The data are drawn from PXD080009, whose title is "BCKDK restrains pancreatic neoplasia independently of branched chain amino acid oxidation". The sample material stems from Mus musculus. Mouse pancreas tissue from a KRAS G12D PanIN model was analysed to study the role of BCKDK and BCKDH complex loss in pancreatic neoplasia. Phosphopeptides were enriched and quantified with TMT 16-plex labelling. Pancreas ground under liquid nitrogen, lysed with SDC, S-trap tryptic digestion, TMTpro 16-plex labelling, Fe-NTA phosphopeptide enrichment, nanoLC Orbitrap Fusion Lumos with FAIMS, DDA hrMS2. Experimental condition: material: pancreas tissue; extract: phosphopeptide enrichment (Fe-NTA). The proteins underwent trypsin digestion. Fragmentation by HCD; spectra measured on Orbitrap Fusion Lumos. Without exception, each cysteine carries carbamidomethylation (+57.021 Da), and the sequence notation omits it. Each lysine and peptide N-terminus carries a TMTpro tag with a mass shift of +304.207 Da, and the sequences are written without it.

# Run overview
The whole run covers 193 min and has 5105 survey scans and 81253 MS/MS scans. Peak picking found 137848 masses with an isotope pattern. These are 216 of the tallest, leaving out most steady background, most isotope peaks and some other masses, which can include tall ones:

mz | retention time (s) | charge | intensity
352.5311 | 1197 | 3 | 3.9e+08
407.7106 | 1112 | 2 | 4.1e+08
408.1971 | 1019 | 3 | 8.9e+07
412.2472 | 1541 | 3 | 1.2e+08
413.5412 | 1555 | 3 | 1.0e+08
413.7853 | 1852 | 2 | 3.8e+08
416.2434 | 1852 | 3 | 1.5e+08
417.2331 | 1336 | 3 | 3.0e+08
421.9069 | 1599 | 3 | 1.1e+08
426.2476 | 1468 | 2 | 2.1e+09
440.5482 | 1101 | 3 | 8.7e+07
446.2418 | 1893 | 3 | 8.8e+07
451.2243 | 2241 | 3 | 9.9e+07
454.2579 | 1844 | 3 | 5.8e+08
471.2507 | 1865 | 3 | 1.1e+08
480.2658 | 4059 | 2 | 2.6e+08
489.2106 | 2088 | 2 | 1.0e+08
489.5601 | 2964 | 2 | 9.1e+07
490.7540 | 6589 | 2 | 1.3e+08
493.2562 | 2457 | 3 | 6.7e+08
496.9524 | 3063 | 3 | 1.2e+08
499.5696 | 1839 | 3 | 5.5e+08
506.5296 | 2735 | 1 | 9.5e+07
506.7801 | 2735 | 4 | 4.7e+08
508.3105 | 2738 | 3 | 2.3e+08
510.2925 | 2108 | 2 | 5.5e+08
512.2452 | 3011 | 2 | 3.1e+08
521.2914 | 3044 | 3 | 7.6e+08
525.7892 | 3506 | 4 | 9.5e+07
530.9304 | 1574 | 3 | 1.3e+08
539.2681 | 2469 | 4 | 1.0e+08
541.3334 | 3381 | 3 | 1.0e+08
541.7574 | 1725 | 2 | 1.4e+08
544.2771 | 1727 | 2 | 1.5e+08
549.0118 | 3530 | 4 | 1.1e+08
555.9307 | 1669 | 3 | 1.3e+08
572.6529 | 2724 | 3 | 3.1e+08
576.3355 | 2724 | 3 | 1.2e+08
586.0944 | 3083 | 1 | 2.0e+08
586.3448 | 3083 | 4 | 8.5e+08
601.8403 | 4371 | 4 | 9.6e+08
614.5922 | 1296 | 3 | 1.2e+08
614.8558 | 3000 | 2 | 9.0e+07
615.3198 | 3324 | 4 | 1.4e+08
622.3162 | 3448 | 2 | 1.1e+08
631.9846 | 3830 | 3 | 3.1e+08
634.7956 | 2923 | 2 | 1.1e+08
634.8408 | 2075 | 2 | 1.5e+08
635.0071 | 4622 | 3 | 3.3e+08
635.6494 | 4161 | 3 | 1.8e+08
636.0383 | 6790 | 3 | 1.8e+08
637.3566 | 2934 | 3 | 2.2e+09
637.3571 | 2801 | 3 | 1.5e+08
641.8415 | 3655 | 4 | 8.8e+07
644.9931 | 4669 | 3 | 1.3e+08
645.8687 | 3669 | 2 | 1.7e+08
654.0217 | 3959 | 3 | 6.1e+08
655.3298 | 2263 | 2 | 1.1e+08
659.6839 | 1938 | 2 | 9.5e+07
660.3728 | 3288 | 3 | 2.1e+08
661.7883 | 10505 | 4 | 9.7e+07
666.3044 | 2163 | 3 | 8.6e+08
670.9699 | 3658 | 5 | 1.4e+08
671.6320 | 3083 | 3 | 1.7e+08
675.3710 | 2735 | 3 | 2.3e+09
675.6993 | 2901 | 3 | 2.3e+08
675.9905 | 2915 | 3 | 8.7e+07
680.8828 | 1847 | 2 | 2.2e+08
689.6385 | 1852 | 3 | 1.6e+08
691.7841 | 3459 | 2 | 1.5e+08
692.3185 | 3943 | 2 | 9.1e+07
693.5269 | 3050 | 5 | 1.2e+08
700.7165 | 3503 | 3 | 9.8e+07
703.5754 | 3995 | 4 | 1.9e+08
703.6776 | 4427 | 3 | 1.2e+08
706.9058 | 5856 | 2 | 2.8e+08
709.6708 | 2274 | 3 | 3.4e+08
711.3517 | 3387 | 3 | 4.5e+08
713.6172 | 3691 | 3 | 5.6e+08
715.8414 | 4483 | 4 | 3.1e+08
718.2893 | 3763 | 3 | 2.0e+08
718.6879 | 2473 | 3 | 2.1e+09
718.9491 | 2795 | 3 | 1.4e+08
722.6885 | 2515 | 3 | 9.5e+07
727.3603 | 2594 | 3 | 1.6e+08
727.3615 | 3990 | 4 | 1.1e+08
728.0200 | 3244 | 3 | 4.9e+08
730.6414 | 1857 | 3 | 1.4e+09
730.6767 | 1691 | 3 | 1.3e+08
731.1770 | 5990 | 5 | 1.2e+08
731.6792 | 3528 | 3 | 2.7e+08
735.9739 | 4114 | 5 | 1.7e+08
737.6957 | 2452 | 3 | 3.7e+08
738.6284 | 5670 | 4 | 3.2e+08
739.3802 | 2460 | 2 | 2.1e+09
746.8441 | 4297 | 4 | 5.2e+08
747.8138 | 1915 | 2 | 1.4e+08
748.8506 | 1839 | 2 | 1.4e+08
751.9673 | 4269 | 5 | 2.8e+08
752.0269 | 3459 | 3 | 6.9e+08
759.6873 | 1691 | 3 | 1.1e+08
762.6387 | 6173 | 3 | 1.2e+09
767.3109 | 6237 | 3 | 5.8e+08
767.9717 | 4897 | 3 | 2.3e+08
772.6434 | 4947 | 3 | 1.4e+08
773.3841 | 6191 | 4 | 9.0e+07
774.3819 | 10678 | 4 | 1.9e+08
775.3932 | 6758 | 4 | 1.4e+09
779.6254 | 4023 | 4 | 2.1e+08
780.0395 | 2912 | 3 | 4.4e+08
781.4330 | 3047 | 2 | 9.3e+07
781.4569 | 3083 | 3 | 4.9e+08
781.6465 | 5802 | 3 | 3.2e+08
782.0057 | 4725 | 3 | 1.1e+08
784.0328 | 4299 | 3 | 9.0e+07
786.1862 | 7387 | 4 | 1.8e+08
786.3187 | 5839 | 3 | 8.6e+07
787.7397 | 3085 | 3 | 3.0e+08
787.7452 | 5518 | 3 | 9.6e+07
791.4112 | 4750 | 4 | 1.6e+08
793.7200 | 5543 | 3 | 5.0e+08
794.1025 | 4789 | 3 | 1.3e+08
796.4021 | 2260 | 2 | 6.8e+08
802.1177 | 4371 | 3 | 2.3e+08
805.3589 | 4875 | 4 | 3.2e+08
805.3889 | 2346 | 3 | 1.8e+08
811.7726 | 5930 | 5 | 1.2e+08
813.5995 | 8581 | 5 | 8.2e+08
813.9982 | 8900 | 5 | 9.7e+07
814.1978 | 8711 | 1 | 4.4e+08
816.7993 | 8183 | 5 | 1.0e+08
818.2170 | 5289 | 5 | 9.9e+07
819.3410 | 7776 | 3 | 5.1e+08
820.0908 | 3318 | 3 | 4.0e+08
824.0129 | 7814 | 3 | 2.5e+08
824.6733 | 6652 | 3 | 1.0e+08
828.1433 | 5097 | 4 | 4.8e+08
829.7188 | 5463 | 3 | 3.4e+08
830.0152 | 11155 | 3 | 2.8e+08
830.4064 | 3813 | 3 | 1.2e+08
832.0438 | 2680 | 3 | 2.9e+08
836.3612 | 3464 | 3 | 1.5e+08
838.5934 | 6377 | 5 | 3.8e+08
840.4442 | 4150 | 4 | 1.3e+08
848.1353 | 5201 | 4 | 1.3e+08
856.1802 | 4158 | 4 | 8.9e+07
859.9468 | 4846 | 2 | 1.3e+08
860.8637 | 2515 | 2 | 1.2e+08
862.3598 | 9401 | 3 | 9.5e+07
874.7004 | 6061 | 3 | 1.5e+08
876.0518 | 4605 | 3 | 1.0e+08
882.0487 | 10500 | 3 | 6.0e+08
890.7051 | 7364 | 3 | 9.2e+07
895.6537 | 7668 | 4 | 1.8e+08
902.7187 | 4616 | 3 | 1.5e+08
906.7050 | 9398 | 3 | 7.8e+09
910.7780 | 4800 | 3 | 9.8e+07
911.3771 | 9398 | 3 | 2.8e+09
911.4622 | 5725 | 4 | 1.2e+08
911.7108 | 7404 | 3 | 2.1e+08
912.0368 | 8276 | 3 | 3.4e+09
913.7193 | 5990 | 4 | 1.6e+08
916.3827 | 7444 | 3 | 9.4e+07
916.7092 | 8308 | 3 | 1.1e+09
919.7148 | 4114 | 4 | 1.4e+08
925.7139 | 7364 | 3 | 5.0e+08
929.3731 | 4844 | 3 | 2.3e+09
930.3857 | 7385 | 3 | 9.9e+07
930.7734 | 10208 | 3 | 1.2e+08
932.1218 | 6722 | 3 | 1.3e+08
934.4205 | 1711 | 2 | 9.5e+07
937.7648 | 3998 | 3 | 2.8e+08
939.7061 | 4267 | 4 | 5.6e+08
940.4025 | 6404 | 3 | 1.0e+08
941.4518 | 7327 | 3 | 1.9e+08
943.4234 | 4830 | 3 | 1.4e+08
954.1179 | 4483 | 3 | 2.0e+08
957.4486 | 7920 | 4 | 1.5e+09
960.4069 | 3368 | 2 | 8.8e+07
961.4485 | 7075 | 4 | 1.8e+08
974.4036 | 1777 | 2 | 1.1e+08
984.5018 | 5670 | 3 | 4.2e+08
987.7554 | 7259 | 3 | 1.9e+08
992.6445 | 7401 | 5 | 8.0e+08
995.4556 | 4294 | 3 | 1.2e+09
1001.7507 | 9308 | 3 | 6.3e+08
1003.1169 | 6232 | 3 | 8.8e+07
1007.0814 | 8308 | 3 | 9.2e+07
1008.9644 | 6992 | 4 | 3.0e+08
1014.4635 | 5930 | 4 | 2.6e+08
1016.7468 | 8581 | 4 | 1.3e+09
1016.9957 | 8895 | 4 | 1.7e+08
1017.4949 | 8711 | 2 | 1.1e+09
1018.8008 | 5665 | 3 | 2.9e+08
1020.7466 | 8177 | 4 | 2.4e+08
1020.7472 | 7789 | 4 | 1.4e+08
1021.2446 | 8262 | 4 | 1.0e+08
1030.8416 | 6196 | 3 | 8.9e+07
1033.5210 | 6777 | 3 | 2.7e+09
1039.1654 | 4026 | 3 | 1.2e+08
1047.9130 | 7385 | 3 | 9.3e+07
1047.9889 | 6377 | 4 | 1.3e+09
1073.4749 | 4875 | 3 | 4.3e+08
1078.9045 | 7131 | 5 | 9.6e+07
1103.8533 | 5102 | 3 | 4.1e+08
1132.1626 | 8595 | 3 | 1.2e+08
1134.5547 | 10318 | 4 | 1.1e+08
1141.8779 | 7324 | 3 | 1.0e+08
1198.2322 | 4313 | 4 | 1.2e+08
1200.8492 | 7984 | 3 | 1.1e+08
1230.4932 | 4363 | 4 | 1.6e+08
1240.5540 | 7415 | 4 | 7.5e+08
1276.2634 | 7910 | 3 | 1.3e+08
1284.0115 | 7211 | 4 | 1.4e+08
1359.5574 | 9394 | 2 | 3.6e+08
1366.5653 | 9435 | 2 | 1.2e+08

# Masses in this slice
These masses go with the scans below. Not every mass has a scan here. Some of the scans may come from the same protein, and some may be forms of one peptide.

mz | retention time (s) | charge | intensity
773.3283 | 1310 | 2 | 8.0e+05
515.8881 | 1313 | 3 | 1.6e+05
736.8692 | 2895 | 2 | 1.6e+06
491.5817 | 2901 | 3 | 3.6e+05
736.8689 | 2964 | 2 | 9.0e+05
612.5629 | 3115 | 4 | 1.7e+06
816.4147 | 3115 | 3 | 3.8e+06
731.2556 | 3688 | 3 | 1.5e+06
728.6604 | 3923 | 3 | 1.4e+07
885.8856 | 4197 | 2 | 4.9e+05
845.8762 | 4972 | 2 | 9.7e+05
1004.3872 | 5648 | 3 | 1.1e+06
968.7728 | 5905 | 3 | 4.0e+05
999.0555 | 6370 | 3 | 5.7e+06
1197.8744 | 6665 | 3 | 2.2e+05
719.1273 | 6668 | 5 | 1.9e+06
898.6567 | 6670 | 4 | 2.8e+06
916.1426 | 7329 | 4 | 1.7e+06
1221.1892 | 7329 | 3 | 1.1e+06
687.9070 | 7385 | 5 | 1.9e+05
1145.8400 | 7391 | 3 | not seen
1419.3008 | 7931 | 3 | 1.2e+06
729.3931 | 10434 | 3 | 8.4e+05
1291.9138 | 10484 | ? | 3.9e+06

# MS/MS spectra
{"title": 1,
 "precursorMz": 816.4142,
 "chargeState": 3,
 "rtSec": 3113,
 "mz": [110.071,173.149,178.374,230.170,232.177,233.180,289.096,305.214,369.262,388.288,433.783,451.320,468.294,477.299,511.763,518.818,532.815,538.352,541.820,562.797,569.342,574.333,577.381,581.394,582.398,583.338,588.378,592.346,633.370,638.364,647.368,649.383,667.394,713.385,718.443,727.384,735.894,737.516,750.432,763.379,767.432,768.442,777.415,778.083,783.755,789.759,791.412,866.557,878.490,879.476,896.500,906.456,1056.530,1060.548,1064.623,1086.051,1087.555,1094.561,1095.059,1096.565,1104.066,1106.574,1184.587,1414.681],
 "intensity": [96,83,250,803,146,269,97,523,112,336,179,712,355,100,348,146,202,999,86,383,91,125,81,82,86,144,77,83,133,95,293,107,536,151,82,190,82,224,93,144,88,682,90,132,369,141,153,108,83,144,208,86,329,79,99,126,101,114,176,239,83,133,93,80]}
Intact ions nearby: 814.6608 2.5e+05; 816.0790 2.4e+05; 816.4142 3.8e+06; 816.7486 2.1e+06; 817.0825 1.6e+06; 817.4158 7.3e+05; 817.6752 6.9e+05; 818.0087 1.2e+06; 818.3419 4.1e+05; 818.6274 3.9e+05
Best hit: KES(+79.97)ETQCQTESK (prob. 0.90); KESET(+79.97)QCQTESK (prob. 0.10)
The fragments leave the site open.
Protein: Eukaryotic translation initiation factor 2-alpha kinase 3 (Eif2ak3, Q9Z2B5)
Matched peaks for the leading candidate: int(QC) (289.096), cleaved tag (305.214), b1^2+ (369.262), b2^2+ (433.783), y1 (451.320), b3-H3PO4^2+ (468.294), b4-H3PO4^2+ (532.815), y2 (538.352), b5-H3PO4^2+ (583.338), b6-H3PO4^2+ (647.368), y3-H2O (649.383), y3 (667.394), b7-H3PO4^2+ (727.384), b1 (737.516), y4-H2O (750.432), y4 (768.442), prec-H3PO4^3+ (783.755), b8-H3PO4^2+ (791.412), b2 (866.557), y5-H2O (878.490), y5-NH3 (879.476), y5 (896.500), b10-H3PO4^2+ (906.456), y6 (1056.530), b4-H3PO4 (1064.623), y7 (1184.587), y9 (1414.681)

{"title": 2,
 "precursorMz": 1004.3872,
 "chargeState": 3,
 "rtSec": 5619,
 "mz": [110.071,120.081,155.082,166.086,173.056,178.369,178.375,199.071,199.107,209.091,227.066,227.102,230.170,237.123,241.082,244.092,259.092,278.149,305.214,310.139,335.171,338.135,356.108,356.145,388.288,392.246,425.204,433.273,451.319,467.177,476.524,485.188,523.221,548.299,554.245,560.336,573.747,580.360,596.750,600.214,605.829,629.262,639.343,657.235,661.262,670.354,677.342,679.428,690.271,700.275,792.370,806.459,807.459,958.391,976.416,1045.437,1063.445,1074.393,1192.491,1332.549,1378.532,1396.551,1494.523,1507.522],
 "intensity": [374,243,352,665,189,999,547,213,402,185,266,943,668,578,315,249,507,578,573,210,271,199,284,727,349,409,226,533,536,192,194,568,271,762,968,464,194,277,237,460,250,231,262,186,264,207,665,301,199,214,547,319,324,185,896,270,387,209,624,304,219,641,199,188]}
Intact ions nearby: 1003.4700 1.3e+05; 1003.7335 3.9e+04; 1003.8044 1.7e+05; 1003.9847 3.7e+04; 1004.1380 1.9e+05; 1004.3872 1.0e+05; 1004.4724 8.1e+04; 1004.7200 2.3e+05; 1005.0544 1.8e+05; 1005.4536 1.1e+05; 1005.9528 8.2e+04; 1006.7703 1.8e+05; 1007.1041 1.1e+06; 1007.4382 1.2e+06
Best hit: QDEDS(+79.97)DSEM(+15.99)GPPTEEPEEEDGAAF (prob. 0.80); QDEDSDS(+79.97)EM(+15.99)GPPTEEPEEEDGAAF (prob. 0.05)
The fragments leave the site open.
Protein: Matrix-remodeling-associated protein 7 (Mxra7, Q9CZH7)
Matched peaks for the leading candidate: imm(F) (120.081), y1 (166.086), y2 (237.123), int(DGA) (244.092), cleaved tag (305.214), int(EEP-H2O) (338.135), int(EEP) (356.145), int(PPTE) (425.204), b1 (433.273), int(EEPE) (485.188), b2 (548.299), int(PPTEE) (554.245), int(PEEED) (600.214), int(PEEEDG) (657.235), b3 (677.342), b4 (792.370), b6-H3PO4 (976.416), b7-H3PO4 (1063.445), b6 (1074.393), b8-H3PO4 (1192.491), b10-H3PO4 (1396.551), b10 (1494.523)

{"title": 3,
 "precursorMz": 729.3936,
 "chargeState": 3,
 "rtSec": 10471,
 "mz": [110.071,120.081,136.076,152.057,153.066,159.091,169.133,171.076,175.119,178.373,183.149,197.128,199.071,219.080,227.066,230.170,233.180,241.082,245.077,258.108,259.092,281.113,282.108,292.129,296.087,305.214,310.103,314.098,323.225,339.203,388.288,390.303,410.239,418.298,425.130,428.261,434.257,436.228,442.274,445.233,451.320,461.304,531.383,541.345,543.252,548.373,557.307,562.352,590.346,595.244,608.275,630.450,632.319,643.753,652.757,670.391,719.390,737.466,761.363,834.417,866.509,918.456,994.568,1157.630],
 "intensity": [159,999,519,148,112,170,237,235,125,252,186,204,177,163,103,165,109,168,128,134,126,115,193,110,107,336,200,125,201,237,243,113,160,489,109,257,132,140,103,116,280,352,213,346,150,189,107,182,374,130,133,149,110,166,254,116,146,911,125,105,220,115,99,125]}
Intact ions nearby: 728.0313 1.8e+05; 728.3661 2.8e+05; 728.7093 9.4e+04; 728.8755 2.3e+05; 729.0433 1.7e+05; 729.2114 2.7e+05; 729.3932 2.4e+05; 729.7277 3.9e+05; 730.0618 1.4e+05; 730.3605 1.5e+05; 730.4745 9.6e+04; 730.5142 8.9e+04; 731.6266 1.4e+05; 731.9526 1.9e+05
Best hit: unassigned

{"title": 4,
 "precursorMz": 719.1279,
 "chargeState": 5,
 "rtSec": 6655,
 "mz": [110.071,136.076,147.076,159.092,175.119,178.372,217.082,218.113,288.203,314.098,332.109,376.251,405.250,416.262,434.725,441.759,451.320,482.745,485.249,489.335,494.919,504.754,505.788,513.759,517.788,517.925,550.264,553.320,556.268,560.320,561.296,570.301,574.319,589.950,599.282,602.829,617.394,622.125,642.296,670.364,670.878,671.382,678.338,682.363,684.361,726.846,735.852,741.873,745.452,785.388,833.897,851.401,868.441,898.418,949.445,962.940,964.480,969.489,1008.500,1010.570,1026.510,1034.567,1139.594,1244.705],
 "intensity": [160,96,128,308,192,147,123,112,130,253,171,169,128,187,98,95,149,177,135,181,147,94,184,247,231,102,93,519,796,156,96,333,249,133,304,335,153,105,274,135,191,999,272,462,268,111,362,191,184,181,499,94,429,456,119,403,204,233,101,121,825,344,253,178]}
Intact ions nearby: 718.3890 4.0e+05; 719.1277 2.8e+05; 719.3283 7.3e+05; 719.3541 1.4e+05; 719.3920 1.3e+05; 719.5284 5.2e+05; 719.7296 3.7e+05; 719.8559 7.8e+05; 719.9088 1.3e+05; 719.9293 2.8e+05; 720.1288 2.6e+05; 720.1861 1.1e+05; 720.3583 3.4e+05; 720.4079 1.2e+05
Best hit: ALQQHQHGYDS(+79.97)DEEVDSELGTWEHQLR (prob. 0.99)
Protein: SURP and G-patch domain-containing protein 1 (Sugp1, Q8CH02)
Matched peaks: imm(H) (110.071), imm(Y) (136.076), imm(W) (159.092), y1 (175.119), int(SE) (217.082), y2 (288.203), int(DSE-H2O) (314.098), int(DSE) (332.109), b1 (376.251), y3 (416.262), y6^2+ (434.725), b5^2+ (441.759), y7^2+ (485.249), b2 (489.335), b10^3+ (494.919), y8-H2O^2+ (504.754), b6^2+ (505.788), y8^2+ (513.759), y4 (553.320), y9-H2O^2+ (561.296), y9^2+ (570.301), b7^2+ (574.319), b8^2+ (602.829), b3 (617.394), y11^2+ (678.338), y5 (682.363), b9^2+ (684.361), y12-H2O^2+ (726.846), y12^2+ (735.852), b10^2+ (741.873), b4 (745.452), y13^2+ (785.388), b12-H3PO4^2+ (833.897), y6 (868.441), b13-H3PO4^2+ (898.418), b14-H3PO4^2+ (962.940), y7 (969.489), y8-H2O (1008.500), b6 (1010.570), y8 (1026.510), y9 (1139.594)

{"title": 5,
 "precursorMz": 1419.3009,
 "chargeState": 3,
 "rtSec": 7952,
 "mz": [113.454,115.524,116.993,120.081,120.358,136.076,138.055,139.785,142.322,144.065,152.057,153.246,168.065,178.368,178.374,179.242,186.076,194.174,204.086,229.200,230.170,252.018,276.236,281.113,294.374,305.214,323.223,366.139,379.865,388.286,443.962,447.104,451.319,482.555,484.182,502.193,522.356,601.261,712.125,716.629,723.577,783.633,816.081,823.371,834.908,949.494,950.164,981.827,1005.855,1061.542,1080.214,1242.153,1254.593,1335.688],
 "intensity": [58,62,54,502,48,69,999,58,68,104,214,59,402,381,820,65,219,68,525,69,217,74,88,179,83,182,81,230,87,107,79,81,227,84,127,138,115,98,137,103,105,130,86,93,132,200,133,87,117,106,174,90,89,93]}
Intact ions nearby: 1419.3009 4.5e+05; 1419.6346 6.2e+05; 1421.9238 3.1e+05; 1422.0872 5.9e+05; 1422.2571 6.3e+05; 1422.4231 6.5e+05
Best hit: no confident match

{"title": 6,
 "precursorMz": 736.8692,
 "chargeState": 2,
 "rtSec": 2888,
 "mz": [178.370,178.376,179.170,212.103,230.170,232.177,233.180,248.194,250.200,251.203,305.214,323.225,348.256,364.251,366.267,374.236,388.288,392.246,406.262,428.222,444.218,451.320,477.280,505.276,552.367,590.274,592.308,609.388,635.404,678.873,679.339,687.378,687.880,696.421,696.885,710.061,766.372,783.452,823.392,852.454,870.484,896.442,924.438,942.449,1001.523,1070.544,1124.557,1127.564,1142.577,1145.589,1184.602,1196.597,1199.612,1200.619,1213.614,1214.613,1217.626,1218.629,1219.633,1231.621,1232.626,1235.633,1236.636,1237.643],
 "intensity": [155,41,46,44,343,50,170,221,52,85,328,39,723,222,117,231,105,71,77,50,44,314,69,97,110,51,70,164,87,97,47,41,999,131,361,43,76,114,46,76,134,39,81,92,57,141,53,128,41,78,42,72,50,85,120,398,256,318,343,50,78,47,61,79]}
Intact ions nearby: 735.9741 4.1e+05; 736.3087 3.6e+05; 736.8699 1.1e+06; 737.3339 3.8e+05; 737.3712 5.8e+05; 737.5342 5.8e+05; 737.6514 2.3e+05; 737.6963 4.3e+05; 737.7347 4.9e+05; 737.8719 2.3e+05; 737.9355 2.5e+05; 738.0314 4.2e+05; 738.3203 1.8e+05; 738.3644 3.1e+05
Best hit: S(+79.97)MSSSGTK (prob. 0.98)
Protein: Eukaryotic translation initiation factor 2-alpha kinase 3 (Eif2ak3, Q9Z2B5)
Matched peaks: cleaved tag (305.214), a1 (444.218), y1 (451.320), b2-H3PO4 (505.276), y2 (552.367), b3-H3PO4 (592.308), y3 (609.388), b4-H3PO4 (679.339), prec-H3PO4^2+ (687.880), y4 (696.421), b5-H3PO4 (766.372), y5 (783.452), b6-H3PO4 (823.392), y6 (870.484), b7-H3PO4 (924.438), y7 (1001.523)

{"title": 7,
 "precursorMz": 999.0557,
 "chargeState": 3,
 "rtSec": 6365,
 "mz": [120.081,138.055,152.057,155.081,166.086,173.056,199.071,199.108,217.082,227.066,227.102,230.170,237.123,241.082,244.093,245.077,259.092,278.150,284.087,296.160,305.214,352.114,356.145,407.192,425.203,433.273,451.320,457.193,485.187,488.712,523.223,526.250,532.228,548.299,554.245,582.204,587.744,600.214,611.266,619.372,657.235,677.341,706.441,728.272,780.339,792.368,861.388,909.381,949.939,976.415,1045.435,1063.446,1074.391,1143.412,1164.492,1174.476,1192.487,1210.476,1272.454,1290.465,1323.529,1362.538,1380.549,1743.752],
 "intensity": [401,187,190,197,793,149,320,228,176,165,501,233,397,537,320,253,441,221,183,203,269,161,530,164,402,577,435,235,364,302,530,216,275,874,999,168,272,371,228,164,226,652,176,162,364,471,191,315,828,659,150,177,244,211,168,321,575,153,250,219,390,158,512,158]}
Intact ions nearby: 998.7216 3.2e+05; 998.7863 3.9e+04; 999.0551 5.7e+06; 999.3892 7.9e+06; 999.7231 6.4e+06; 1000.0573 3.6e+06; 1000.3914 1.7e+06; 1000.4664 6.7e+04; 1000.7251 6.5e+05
Best hit: QDEDS(+79.97)DSEMGPPTEEPEEEDGAAF (prob. 0.99)
Protein: Matrix-remodeling-associated protein 7 (Mxra7, Q9CZH7)
Matched peaks: imm(F) (120.081), y1 (166.086), y2 (237.123), int(DGA) (244.093), int(PPT-H2O) (278.150), int(PPT) (296.160), cleaved tag (305.214), int(EEP) (356.145), int(PPTE) (425.203), b1 (433.273), int(PTEE) (457.193), int(EEPE) (485.187), b2 (548.299), int(PPTEE) (554.245), int(PEEED) (600.214), int(PEEEDG) (657.235), b3 (677.341), b4 (792.368), b5-H3PO4 (861.388), b6-H3PO4 (976.415), b7-H3PO4 (1063.446), b6 (1074.391), b7-H2O (1143.412), b8-H3PO4 (1192.487), b8-H2O (1272.454), b8 (1290.465), y12 (1323.529), b10-H3PO4 (1380.549)

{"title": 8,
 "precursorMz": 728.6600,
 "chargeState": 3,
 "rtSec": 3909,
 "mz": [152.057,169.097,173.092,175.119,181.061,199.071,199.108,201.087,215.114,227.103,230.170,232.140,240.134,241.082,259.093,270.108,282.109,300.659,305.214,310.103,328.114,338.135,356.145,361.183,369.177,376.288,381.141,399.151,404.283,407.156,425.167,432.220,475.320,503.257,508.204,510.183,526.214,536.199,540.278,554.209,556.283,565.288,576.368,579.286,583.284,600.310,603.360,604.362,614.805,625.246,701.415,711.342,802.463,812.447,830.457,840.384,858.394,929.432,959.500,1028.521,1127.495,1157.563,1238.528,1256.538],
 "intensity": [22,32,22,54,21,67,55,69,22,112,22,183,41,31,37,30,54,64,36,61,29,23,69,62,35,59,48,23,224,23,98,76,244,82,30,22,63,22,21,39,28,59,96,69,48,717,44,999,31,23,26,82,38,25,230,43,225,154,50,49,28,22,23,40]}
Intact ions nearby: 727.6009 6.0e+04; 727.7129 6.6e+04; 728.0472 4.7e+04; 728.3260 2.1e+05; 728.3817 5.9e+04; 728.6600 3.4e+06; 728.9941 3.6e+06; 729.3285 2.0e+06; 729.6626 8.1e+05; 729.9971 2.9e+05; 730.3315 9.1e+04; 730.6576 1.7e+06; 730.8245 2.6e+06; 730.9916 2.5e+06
Best hit: VAEPEES(+79.97)EAEEPAAEGR (prob. 0.99)
Protein: Matrix-remodeling-associated protein 7 (Mxra7, Q9CZH7)
Matched peaks: int(PA) (169.097), int(AE-CO) (173.092), y1 (175.119), int(EP-CO) (199.108), int(AE) (201.087), y2-NH3 (215.114), int(EP) (227.103), y2 (232.140), int(PAA) (240.134), int(EE-H2O) (241.082), int(EE) (259.093), y6^2+ (300.659), cleaved tag (305.214), int(EPE-H2O) (338.135), int(EPE) (356.145), y3 (361.183), int(EPAA) (369.177), a1 (376.288), b1 (404.283), y4 (432.220), b2 (475.320), y5 (503.257), a3 (576.368), y6-NH3 (583.284), y6 (600.310), b3 (604.362), b4 (701.415), y7-H2O (711.342), a5 (802.463), b5-H2O (812.447), b5 (830.457), y8-H2O (840.384), y8 (858.394), y9 (929.432), b6 (959.500), b7-H3PO4 (1028.521), y11-H3PO4 (1127.495), b8-H3PO4 (1157.563), y12-H3PO4 (1256.538)

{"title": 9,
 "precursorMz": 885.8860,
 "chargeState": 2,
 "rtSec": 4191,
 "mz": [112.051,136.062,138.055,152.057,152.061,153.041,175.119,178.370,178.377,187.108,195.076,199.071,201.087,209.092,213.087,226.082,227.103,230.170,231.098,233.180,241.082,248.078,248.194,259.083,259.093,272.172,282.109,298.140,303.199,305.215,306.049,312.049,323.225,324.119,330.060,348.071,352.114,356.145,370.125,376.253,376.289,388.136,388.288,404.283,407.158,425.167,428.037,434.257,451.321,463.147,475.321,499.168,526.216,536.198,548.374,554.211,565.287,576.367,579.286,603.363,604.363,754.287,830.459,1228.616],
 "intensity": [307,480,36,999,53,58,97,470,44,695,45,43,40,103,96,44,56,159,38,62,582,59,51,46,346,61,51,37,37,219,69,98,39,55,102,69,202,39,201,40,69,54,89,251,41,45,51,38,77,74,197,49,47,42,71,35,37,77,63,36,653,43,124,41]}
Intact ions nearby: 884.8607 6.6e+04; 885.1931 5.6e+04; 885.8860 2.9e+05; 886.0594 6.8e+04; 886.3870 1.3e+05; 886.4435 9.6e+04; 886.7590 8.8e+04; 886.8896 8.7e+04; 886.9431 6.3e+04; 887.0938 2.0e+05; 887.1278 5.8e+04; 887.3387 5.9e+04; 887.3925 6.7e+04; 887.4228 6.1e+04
Against scan 8, the neutral mass is about 413.20 Da lighter. The peaks in common include that scan's b1, b2, b3 and b5. Shifted by that mass: that scan's y6 to 187.108 (y2 here).
Best hit: VAEPEES(+79.97)EAEEPA (prob. 0.99)
Protein: Matrix-remodeling-associated protein 7 (Mxra7, Q9CZH7)
Matched peaks: y2 (187.108), y3-H2O (298.140), cleaved tag (305.215), int(EPE) (356.145), a1 (376.289), b1 (404.283), b2 (475.321), a3 (576.367), b3 (604.363), b5 (830.459)

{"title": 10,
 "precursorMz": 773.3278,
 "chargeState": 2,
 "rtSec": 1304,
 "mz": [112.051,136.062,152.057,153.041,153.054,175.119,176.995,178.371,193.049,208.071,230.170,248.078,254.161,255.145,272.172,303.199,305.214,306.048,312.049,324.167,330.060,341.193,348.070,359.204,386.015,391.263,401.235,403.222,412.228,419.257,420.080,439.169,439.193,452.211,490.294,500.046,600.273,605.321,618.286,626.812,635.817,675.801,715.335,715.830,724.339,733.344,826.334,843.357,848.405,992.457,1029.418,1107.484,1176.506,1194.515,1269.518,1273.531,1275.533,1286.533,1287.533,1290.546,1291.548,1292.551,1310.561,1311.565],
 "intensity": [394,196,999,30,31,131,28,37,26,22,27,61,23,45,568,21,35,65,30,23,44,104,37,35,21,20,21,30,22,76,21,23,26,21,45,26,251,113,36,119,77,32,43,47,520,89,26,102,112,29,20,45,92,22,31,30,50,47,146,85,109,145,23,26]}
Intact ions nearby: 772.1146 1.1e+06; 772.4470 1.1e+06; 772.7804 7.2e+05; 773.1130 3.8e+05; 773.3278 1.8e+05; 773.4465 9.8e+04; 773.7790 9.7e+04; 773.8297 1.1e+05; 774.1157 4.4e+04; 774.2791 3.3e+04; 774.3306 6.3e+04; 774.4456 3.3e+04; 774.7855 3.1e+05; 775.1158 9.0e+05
Best hit: NADQDGSDS(+79.97)PR (prob. 0.99)
Protein: Forkhead box protein J3 (Foxj3, Q8BUR3)
Matched peaks: y1 (175.119), y2-H2O (254.161), y2-NH3 (255.145), y2 (272.172), cleaved tag (305.214), y3-H3PO4 (341.193), a1 (391.263), b1 (419.257), y3 (439.169), b2 (490.294), y6-H3PO4 (600.273), b3 (605.321), prec-H3PO4^2+ (724.339), y8-H3PO4 (843.357), b5 (848.405), b7 (992.457), y10-H3PO4 (1029.418), b8 (1107.484), b9-H3PO4 (1176.506)

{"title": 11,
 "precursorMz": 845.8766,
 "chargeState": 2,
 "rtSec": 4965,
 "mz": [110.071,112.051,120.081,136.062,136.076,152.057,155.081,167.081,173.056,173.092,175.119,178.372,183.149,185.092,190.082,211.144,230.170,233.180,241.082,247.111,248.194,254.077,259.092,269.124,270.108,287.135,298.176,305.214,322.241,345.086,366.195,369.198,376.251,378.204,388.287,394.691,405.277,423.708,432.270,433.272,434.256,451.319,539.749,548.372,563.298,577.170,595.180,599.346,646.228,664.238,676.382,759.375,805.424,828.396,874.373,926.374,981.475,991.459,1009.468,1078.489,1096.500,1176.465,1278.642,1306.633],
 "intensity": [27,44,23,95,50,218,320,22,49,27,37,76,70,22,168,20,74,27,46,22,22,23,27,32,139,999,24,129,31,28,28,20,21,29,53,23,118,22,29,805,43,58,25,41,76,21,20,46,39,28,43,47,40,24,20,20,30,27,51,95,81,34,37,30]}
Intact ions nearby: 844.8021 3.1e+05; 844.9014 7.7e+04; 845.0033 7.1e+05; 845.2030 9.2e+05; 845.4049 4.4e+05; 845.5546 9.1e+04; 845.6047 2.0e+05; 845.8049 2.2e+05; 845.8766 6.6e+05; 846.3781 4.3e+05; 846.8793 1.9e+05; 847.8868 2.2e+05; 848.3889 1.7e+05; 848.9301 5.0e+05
Best hit: QPS(+79.97)CSYSPLPGN (prob. 0.90); QPSCS(+79.97)YSPLPGN (prob. 0.05)
The fragments leave the site open.
Protein: Eukaryotic translation initiation factor 2-alpha kinase 3 (Eif2ak3, Q9Z2B5)
Matched peaks for the leading candidate: imm(Y) (136.076), int(PG) (155.081), int(SP-H2O) (167.081), y2-NH3 (173.056), int(PL-CO) (183.149), int(SP) (185.092), y2 (190.082), int(PL) (211.144), y3-H2O (269.124), y3-NH3 (270.108), y3 (287.135), int(SPL) (298.176), cleaved tag (305.214), a1 (405.277), b1 (433.272), b3-H3PO4 (599.346), b4-H3PO4 (759.375), b5-H2O (926.374), b6-H3PO4 (1009.468), b7-H3PO4 (1096.500), b7-H2O (1176.465), b9-H3PO4 (1306.633)

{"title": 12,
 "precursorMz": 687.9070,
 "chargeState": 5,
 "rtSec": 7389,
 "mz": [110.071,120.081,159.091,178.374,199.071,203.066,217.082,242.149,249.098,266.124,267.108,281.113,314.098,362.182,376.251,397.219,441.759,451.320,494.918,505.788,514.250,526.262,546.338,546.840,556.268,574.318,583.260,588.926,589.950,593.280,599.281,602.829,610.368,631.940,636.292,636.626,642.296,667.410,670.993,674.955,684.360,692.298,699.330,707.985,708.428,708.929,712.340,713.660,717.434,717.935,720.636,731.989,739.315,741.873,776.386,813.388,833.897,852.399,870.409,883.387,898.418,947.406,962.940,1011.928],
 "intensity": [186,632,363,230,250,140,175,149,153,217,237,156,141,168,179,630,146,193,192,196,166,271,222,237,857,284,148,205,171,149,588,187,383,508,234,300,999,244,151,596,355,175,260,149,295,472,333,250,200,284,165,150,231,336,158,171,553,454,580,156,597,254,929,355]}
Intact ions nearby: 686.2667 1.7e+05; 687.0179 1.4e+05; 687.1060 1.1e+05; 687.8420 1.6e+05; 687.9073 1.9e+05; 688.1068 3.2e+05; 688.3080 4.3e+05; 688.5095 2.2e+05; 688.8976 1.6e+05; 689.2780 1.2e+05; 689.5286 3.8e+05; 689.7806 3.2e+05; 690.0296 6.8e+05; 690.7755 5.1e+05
Compared with scan 4, this peptide measures about 156.10 Da lighter. Recurring here: scan 4's b1, b5^2+, b6^2+, b7^2+, b8^2+, b9^2+, b10^2+ and b10^3+. Moved by the same mass: that scan's y4 to 397.219 (y3 here), y5 to 526.262 (y4 here), y6 to 712.340 (y5 here), y7 to 813.388 (y6 here), y8 to 870.409 (y7 here).
Best hit: ALQQHQHGYDS(+79.97)DEEVDSELGTWEHQL (prob. 0.99)
Protein: SURP and G-patch domain-containing protein 1 (Sugp1, Q8CH02)
Matched peaks: imm(H) (110.071), imm(W) (159.091), int(SE-H2O) (199.071), int(DS) (203.066), int(SE) (217.082), y2-H2O (242.149), int(EH-H2O) (249.098), int(QH) (266.124), int(EH) (267.108), b1 (376.251), y3 (397.219), b5^2+ (441.759), b10^3+ (494.918), b6^2+ (505.788), y4 (526.262), b7^2+ (574.318), b12^3+ (588.926), b8^2+ (602.829), b13^3+ (631.940), b14^3+ (674.955), b9^2+ (684.360), y5 (712.340), b10^2+ (741.873), b11-H3PO4^2+ (776.386), y6 (813.388), b12-H3PO4^2+ (833.897), y7-H2O (852.399), y7 (870.409), b13-H3PO4^2+ (898.418), b13^2+ (947.406), b14-H3PO4^2+ (962.940), b14^2+ (1011.928)

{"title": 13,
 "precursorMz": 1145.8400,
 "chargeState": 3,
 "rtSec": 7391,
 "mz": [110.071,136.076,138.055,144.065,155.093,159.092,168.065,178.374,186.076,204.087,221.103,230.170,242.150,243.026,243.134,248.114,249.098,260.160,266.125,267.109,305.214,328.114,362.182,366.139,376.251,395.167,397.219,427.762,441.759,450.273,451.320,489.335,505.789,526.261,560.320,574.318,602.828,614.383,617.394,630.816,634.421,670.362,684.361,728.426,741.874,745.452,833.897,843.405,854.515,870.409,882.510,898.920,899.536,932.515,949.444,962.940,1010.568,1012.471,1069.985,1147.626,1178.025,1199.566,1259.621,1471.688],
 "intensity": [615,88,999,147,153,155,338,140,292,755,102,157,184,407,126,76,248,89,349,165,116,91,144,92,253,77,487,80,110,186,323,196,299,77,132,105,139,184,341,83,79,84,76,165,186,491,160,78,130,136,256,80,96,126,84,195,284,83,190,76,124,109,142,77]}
The same neutral mass as scan 12, in a different charge state and at about the same time. Shared peaks include scan 12's b6^2+, b7^2+, b8^2+, b9^2+, b10^2+, y3, y4 and y7.
Best hit: ALQQHQHGYDS(+79.97)DEEVDSELGTWEHQL (prob. 0.99)
Protein: SURP and G-patch domain-containing protein 1 (Sugp1, Q8CH02)
Matched peaks: imm(H) (110.071), imm(Y) (136.076), imm(W) (159.092), y2-H2O (242.150), y2-NH3 (243.134), int(EH-H2O) (249.098), y2 (260.160), int(QH) (266.125), int(EH) (267.109), cleaved tag (305.214), b1 (376.251), int(EHQ) (395.167), y3 (397.219), b5^2+ (441.759), b2 (489.335), b6^2+ (505.789), y4 (526.261), b7^2+ (574.318), b8^2+ (602.828), b3 (617.394), b9^2+ (684.361), b4-NH3 (728.426), b10^2+ (741.874), b4 (745.452), b12-H3PO4^2+ (833.897), a5 (854.515), y7 (870.409), b5 (882.510), b14-H3PO4^2+ (962.940), b6 (1010.568), b15-H3PO4^2+ (1012.471), b16-H3PO4^2+ (1069.985), b7 (1147.626), b18-H3PO4^2+ (1178.025), y10 (1199.566)

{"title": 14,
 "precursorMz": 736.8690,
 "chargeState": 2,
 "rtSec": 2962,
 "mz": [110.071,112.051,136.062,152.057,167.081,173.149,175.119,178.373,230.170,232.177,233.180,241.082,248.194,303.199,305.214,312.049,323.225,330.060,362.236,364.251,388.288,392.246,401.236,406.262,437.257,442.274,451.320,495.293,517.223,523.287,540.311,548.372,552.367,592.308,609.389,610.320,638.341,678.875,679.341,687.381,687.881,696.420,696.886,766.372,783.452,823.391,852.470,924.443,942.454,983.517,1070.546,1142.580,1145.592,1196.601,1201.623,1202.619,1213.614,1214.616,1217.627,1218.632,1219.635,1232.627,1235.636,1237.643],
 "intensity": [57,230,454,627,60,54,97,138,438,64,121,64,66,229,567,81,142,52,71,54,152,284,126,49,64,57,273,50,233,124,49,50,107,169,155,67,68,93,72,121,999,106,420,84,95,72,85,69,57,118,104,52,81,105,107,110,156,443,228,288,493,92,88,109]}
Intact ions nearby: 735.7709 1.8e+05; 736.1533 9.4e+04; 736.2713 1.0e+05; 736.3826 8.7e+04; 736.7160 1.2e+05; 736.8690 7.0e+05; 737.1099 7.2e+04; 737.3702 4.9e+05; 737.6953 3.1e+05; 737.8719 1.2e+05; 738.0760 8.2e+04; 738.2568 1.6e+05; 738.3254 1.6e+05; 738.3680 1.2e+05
Same precursor as scan 6. A modification may sit on another residue here, which would move the fragments between the two sites. Shared peaks include scan 6's y1, y2, y3, y4 and y5.
Best hit: SMS(+79.97)SSGTK (prob. 0.60); SMSS(+79.97)SGTK (prob. 0.35)
The fragments leave the site open.
Protein: Eukaryotic translation initiation factor 2-alpha kinase 3 (Eif2ak3, Q9Z2B5)
Matched peaks for the leading candidate: cleaved tag (305.214), a1 (364.251), b1 (392.246), y1 (451.320), a2 (495.293), b2 (523.287), y2 (552.367), b3-H3PO4 (592.308), y3 (609.389), b4-H3PO4 (679.341), prec-H3PO4^2+ (687.881), y4 (696.420), b5-H3PO4 (766.372), y5 (783.452), b6-H3PO4 (823.391), y6-H3PO4 (852.470), b7-H3PO4 (924.443), y7-H3PO4 (983.517)

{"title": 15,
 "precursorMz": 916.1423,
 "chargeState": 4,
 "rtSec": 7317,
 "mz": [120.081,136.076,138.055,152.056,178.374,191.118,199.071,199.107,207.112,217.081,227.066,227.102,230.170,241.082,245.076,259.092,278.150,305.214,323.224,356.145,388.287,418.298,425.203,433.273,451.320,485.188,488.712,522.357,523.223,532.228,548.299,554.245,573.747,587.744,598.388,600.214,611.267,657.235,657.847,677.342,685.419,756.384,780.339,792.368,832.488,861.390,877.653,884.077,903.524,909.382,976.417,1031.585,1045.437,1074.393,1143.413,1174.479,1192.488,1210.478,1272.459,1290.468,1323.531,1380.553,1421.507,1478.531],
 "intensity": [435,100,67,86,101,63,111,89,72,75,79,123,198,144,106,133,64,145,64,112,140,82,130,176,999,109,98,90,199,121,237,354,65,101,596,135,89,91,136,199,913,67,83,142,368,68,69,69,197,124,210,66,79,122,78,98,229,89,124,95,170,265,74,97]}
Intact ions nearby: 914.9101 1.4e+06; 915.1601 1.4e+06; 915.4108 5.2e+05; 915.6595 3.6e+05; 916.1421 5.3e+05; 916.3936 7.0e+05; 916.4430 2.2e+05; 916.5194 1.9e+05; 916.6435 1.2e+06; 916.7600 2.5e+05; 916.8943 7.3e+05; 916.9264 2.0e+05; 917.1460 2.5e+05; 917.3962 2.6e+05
Compared with scan 7, this peptide measures about 666.39 Da heavier. Shared peaks include scan 7's b1, b2, b3, b4, b6 and b8. Moved by the same mass: that scan's y1 to 832.488 (y4 here), y2 to 903.524 (y5 here).
Best hit: QDEDS(+79.97)DSEMGPPTEEPEEEDGAAFSFK (prob. 0.99)
Protein: Matrix-remodeling-associated protein 7 (Mxra7, Q9CZH7)
Matched peaks: imm(F) (120.081), int(SE-H2O) (199.071), int(PT) (199.107), int(SE) (217.081), int(DE-H2O) (227.066), int(EP) (227.102), int(EE-H2O) (241.082), int(DE) (245.076), int(EE) (259.092), cleaved tag (305.214), int(EEP) (356.145), int(PPTE) (425.203), b1 (433.273), y1 (451.320), int(EEPE) (485.188), b2 (548.299), int(PPTEE) (554.245), y2 (598.388), int(PEEED) (600.214), int(PEEEDG) (657.235), b3 (677.342), y3 (685.419), b4 (792.368), y4 (832.488), b5-H3PO4 (861.390), y5 (903.524), b6-H3PO4 (976.417), y7 (1031.585), b6 (1074.393), b7-H2O (1143.413), b8-H3PO4 (1192.488), b8-H2O (1272.459), b8 (1290.468), b9-H3PO4 (1323.531), b10-H3PO4 (1380.553), b9 (1421.507), b10 (1478.531)

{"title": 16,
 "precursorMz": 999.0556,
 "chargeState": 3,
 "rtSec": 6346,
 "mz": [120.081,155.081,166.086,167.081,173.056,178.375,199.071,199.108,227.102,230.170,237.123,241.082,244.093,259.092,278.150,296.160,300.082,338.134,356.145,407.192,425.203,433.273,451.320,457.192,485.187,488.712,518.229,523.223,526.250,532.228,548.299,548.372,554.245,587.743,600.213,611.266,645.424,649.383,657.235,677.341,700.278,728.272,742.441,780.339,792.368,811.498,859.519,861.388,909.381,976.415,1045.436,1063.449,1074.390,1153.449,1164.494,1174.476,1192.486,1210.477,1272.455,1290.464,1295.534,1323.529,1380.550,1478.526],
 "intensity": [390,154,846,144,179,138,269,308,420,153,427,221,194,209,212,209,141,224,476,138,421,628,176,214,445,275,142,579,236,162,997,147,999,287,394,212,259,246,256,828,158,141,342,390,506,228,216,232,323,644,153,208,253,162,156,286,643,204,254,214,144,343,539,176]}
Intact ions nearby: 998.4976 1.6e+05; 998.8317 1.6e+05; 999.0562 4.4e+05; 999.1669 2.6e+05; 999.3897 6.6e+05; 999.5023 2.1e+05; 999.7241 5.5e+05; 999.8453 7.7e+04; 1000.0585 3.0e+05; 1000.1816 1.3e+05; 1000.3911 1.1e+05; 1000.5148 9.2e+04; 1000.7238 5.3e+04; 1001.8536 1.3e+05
The same precursor as scan 7 and at about the same time. Recurring here: scan 7's b2, b3, b4, b6, b8, y1, y2 and y12.
Best hit: QDEDS(+79.97)DSEMGPPTEEPEEEDGAAF (prob. 0.99)
Protein: Matrix-remodeling-associated protein 7 (Mxra7, Q9CZH7)
Matched peaks: imm(F) (120.081), int(GP) (155.081), y1 (166.086), int(DG) (173.056), int(PT) (199.108), int(EP) (227.102), y2 (237.123), int(EE-H2O) (241.082), int(DGA) (244.093), int(EE) (259.092), int(PPT-H2O) (278.150), int(PPT) (296.160), int(EEP-H2O) (338.134), int(EEP) (356.145), int(PPTE) (425.203), b1 (433.273), int(PTEE) (457.192), int(EEPE) (485.187), b2 (548.299), int(PPTEE) (554.245), int(PEEED) (600.213), int(PEEEDG) (657.235), b3 (677.341), b4 (792.368), b5-H3PO4 (861.388), b6-H3PO4 (976.415), b7-H3PO4 (1063.449), b6 (1074.390), b8-H3PO4 (1192.486), b8-H2O (1272.455), b8 (1290.464), y12 (1323.529), b10-H3PO4 (1380.550), b10 (1478.526)

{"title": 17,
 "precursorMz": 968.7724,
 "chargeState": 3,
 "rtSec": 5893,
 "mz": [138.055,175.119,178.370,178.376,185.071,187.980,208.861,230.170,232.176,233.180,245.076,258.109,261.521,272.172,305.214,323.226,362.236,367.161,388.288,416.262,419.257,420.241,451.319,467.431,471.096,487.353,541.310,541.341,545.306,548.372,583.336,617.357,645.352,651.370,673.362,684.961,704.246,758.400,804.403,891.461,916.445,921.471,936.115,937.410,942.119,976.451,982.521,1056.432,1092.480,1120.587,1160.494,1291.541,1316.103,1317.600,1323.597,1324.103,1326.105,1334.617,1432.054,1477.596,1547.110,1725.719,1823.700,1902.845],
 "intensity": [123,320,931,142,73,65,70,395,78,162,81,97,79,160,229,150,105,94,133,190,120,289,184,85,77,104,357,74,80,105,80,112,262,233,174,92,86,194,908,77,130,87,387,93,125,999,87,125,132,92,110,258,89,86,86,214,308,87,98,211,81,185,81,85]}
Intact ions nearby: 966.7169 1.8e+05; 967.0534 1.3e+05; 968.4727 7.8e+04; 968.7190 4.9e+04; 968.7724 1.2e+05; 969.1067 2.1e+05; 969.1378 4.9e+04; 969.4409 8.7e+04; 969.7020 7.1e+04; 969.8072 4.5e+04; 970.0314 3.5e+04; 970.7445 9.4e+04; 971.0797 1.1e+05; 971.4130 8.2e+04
Best hit: DNKDTFGEMS(+79.97)DGDMQEQLR (prob. 0.99)
Protein: Matrix-remodeling-associated protein 7 (Mxra7, Q9CZH7)
Matched peaks: y1 (175.119), int(QE) (258.109), cleaved tag (305.214), y3 (416.262), b1 (420.241), int(MS(+79.97)DG) (471.096), b4^2+ (541.310), y4 (545.306), y5 (673.362), b8^2+ (758.400), y6 (804.403), prec-H3PO4^3+ (936.115), y8 (976.451), y10-H3PO4 (1160.494), y11-H3PO4 (1291.541), y13-H3PO4 (1477.596), y15-H3PO4 (1725.719), y15 (1823.700)

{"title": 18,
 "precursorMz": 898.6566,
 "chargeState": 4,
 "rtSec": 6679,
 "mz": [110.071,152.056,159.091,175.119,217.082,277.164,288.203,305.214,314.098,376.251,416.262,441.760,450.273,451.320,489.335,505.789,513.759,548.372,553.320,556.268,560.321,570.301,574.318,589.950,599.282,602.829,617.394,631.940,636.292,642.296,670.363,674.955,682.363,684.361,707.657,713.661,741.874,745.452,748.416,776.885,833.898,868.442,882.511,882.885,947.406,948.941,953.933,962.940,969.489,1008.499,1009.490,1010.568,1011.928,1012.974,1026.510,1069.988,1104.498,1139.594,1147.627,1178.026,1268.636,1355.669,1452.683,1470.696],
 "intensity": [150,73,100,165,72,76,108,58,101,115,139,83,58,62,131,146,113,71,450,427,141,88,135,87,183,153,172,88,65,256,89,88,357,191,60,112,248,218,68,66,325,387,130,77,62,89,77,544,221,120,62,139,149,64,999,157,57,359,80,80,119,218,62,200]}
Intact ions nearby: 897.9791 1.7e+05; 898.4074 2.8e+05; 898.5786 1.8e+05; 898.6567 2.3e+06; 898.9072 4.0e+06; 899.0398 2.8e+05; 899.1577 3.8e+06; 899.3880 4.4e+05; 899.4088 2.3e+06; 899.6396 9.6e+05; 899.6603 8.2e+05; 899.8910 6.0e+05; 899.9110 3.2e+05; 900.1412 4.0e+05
Same neutral mass as scan 4, in a different charge state and at about the same time. Shared peaks include that scan's y4, y5, y6, y7, y8, y8^2+, y9 and y9^2+.
Best hit: ALQQHQHGYDS(+79.97)DEEVDSELGTWEHQLR (prob. 0.99)
Protein: SURP and G-patch domain-containing protein 1 (Sugp1, Q8CH02)
Matched peaks: imm(H) (110.071), imm(W) (159.091), y1 (175.119), int(SE) (217.082), y4^2+ (277.164), y2 (288.203), cleaved tag (305.214), b1 (376.251), y3 (416.262), b5^2+ (441.760), b2 (489.335), b6^2+ (505.789), y8^2+ (513.759), y4 (553.320), y9^2+ (570.301), b7^2+ (574.318), b8^2+ (602.829), b3 (617.394), b13^3+ (631.940), b14^3+ (674.955), y5 (682.363), b9^2+ (684.361), b10^2+ (741.874), b4 (745.452), b12-H3PO4^2+ (833.898), y6 (868.442), b5 (882.511), b12^2+ (882.885), b13^2+ (947.406), b14-H3PO4^2+ (962.940), y7 (969.489), y8-H2O (1008.499), y8-NH3 (1009.490), b6 (1010.568), b14^2+ (1011.928), y8 (1026.510), b16-H3PO4^2+ (1069.988), y9 (1139.594), b7 (1147.627), b18-H3PO4^2+ (1178.026), y10 (1268.636), y11 (1355.669), y12-H2O (1452.683), y12 (1470.696)

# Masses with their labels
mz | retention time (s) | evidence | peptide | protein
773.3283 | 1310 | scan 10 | NADQDGSDS(+79.97)PR | Foxj3
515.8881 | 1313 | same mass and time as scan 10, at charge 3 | NADQDGSDS(+79.97)PR | Foxj3
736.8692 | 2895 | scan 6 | S(+79.97)MSSSGTK | Eif2ak3
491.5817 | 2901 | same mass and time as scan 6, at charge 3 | S(+79.97)MSSSGTK | Eif2ak3
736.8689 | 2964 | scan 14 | SMS(+79.97)SSGTK (site uncertain) | Eif2ak3
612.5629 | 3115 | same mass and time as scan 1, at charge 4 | KES(+79.97)ETQCQTESK (site uncertain) | Eif2ak3
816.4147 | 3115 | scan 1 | KES(+79.97)ETQCQTESK (site uncertain) | Eif2ak3
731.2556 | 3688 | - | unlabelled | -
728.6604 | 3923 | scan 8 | VAEPEES(+79.97)EAEEPAAEGR | Mxra7
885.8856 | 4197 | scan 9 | VAEPEES(+79.97)EAEEPA | Mxra7
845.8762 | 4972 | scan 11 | QPS(+79.97)CSYSPLPGN (site uncertain) | Eif2ak3
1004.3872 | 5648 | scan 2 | QDEDS(+79.97)DSEM(+15.99)GPPTEEPEEEDGAAF (site uncertain) | Mxra7
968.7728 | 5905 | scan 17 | DNKDTFGEMS(+79.97)DGDMQEQLR | Mxra7
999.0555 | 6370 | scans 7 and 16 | QDEDS(+79.97)DSEMGPPTEEPEEEDGAAF | Mxra7
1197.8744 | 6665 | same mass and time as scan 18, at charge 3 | ALQQHQHGYDS(+79.97)DEEVDSELGTWEHQLR | Sugp1
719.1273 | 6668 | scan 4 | ALQQHQHGYDS(+79.97)DEEVDSELGTWEHQLR | Sugp1
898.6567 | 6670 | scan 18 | ALQQHQHGYDS(+79.97)DEEVDSELGTWEHQLR | Sugp1
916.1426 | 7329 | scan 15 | QDEDS(+79.97)DSEMGPPTEEPEEEDGAAFSFK | Mxra7
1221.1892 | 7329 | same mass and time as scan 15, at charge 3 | QDEDS(+79.97)DSEMGPPTEEPEEEDGAAFSFK | Mxra7
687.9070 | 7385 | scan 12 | ALQQHQHGYDS(+79.97)DEEVDSELGTWEHQL | Sugp1
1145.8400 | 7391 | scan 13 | ALQQHQHGYDS(+79.97)DEEVDSELGTWEHQL | Sugp1
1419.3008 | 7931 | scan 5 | unlabelled | -
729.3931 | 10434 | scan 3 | unlabelled | -
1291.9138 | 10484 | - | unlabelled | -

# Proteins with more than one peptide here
- Scans 1, 6, 11 and 14: 3 peptides of Eukaryotic translation initiation factor 2-alpha kinase 3 (Eif2ak3, Q9Z2B5). These scans cover residues 549-560, 1092-1099 and 1103-1114 of its 1114 residues.
- Scans 2, 7, 8, 9, 15, 16 and 17: 5 peptides of Matrix-remodeling-associated protein 7 (Mxra7, Q9CZH7). These scans cover residues 73-116 and 156-174 of its 178 residues.
- Scans 4, 12, 13 and 18: 2 peptides of SURP and G-patch domain-containing protein 1 (Sugp1, Q8CH02). These scans cover residues 473-499 of its 643 residues.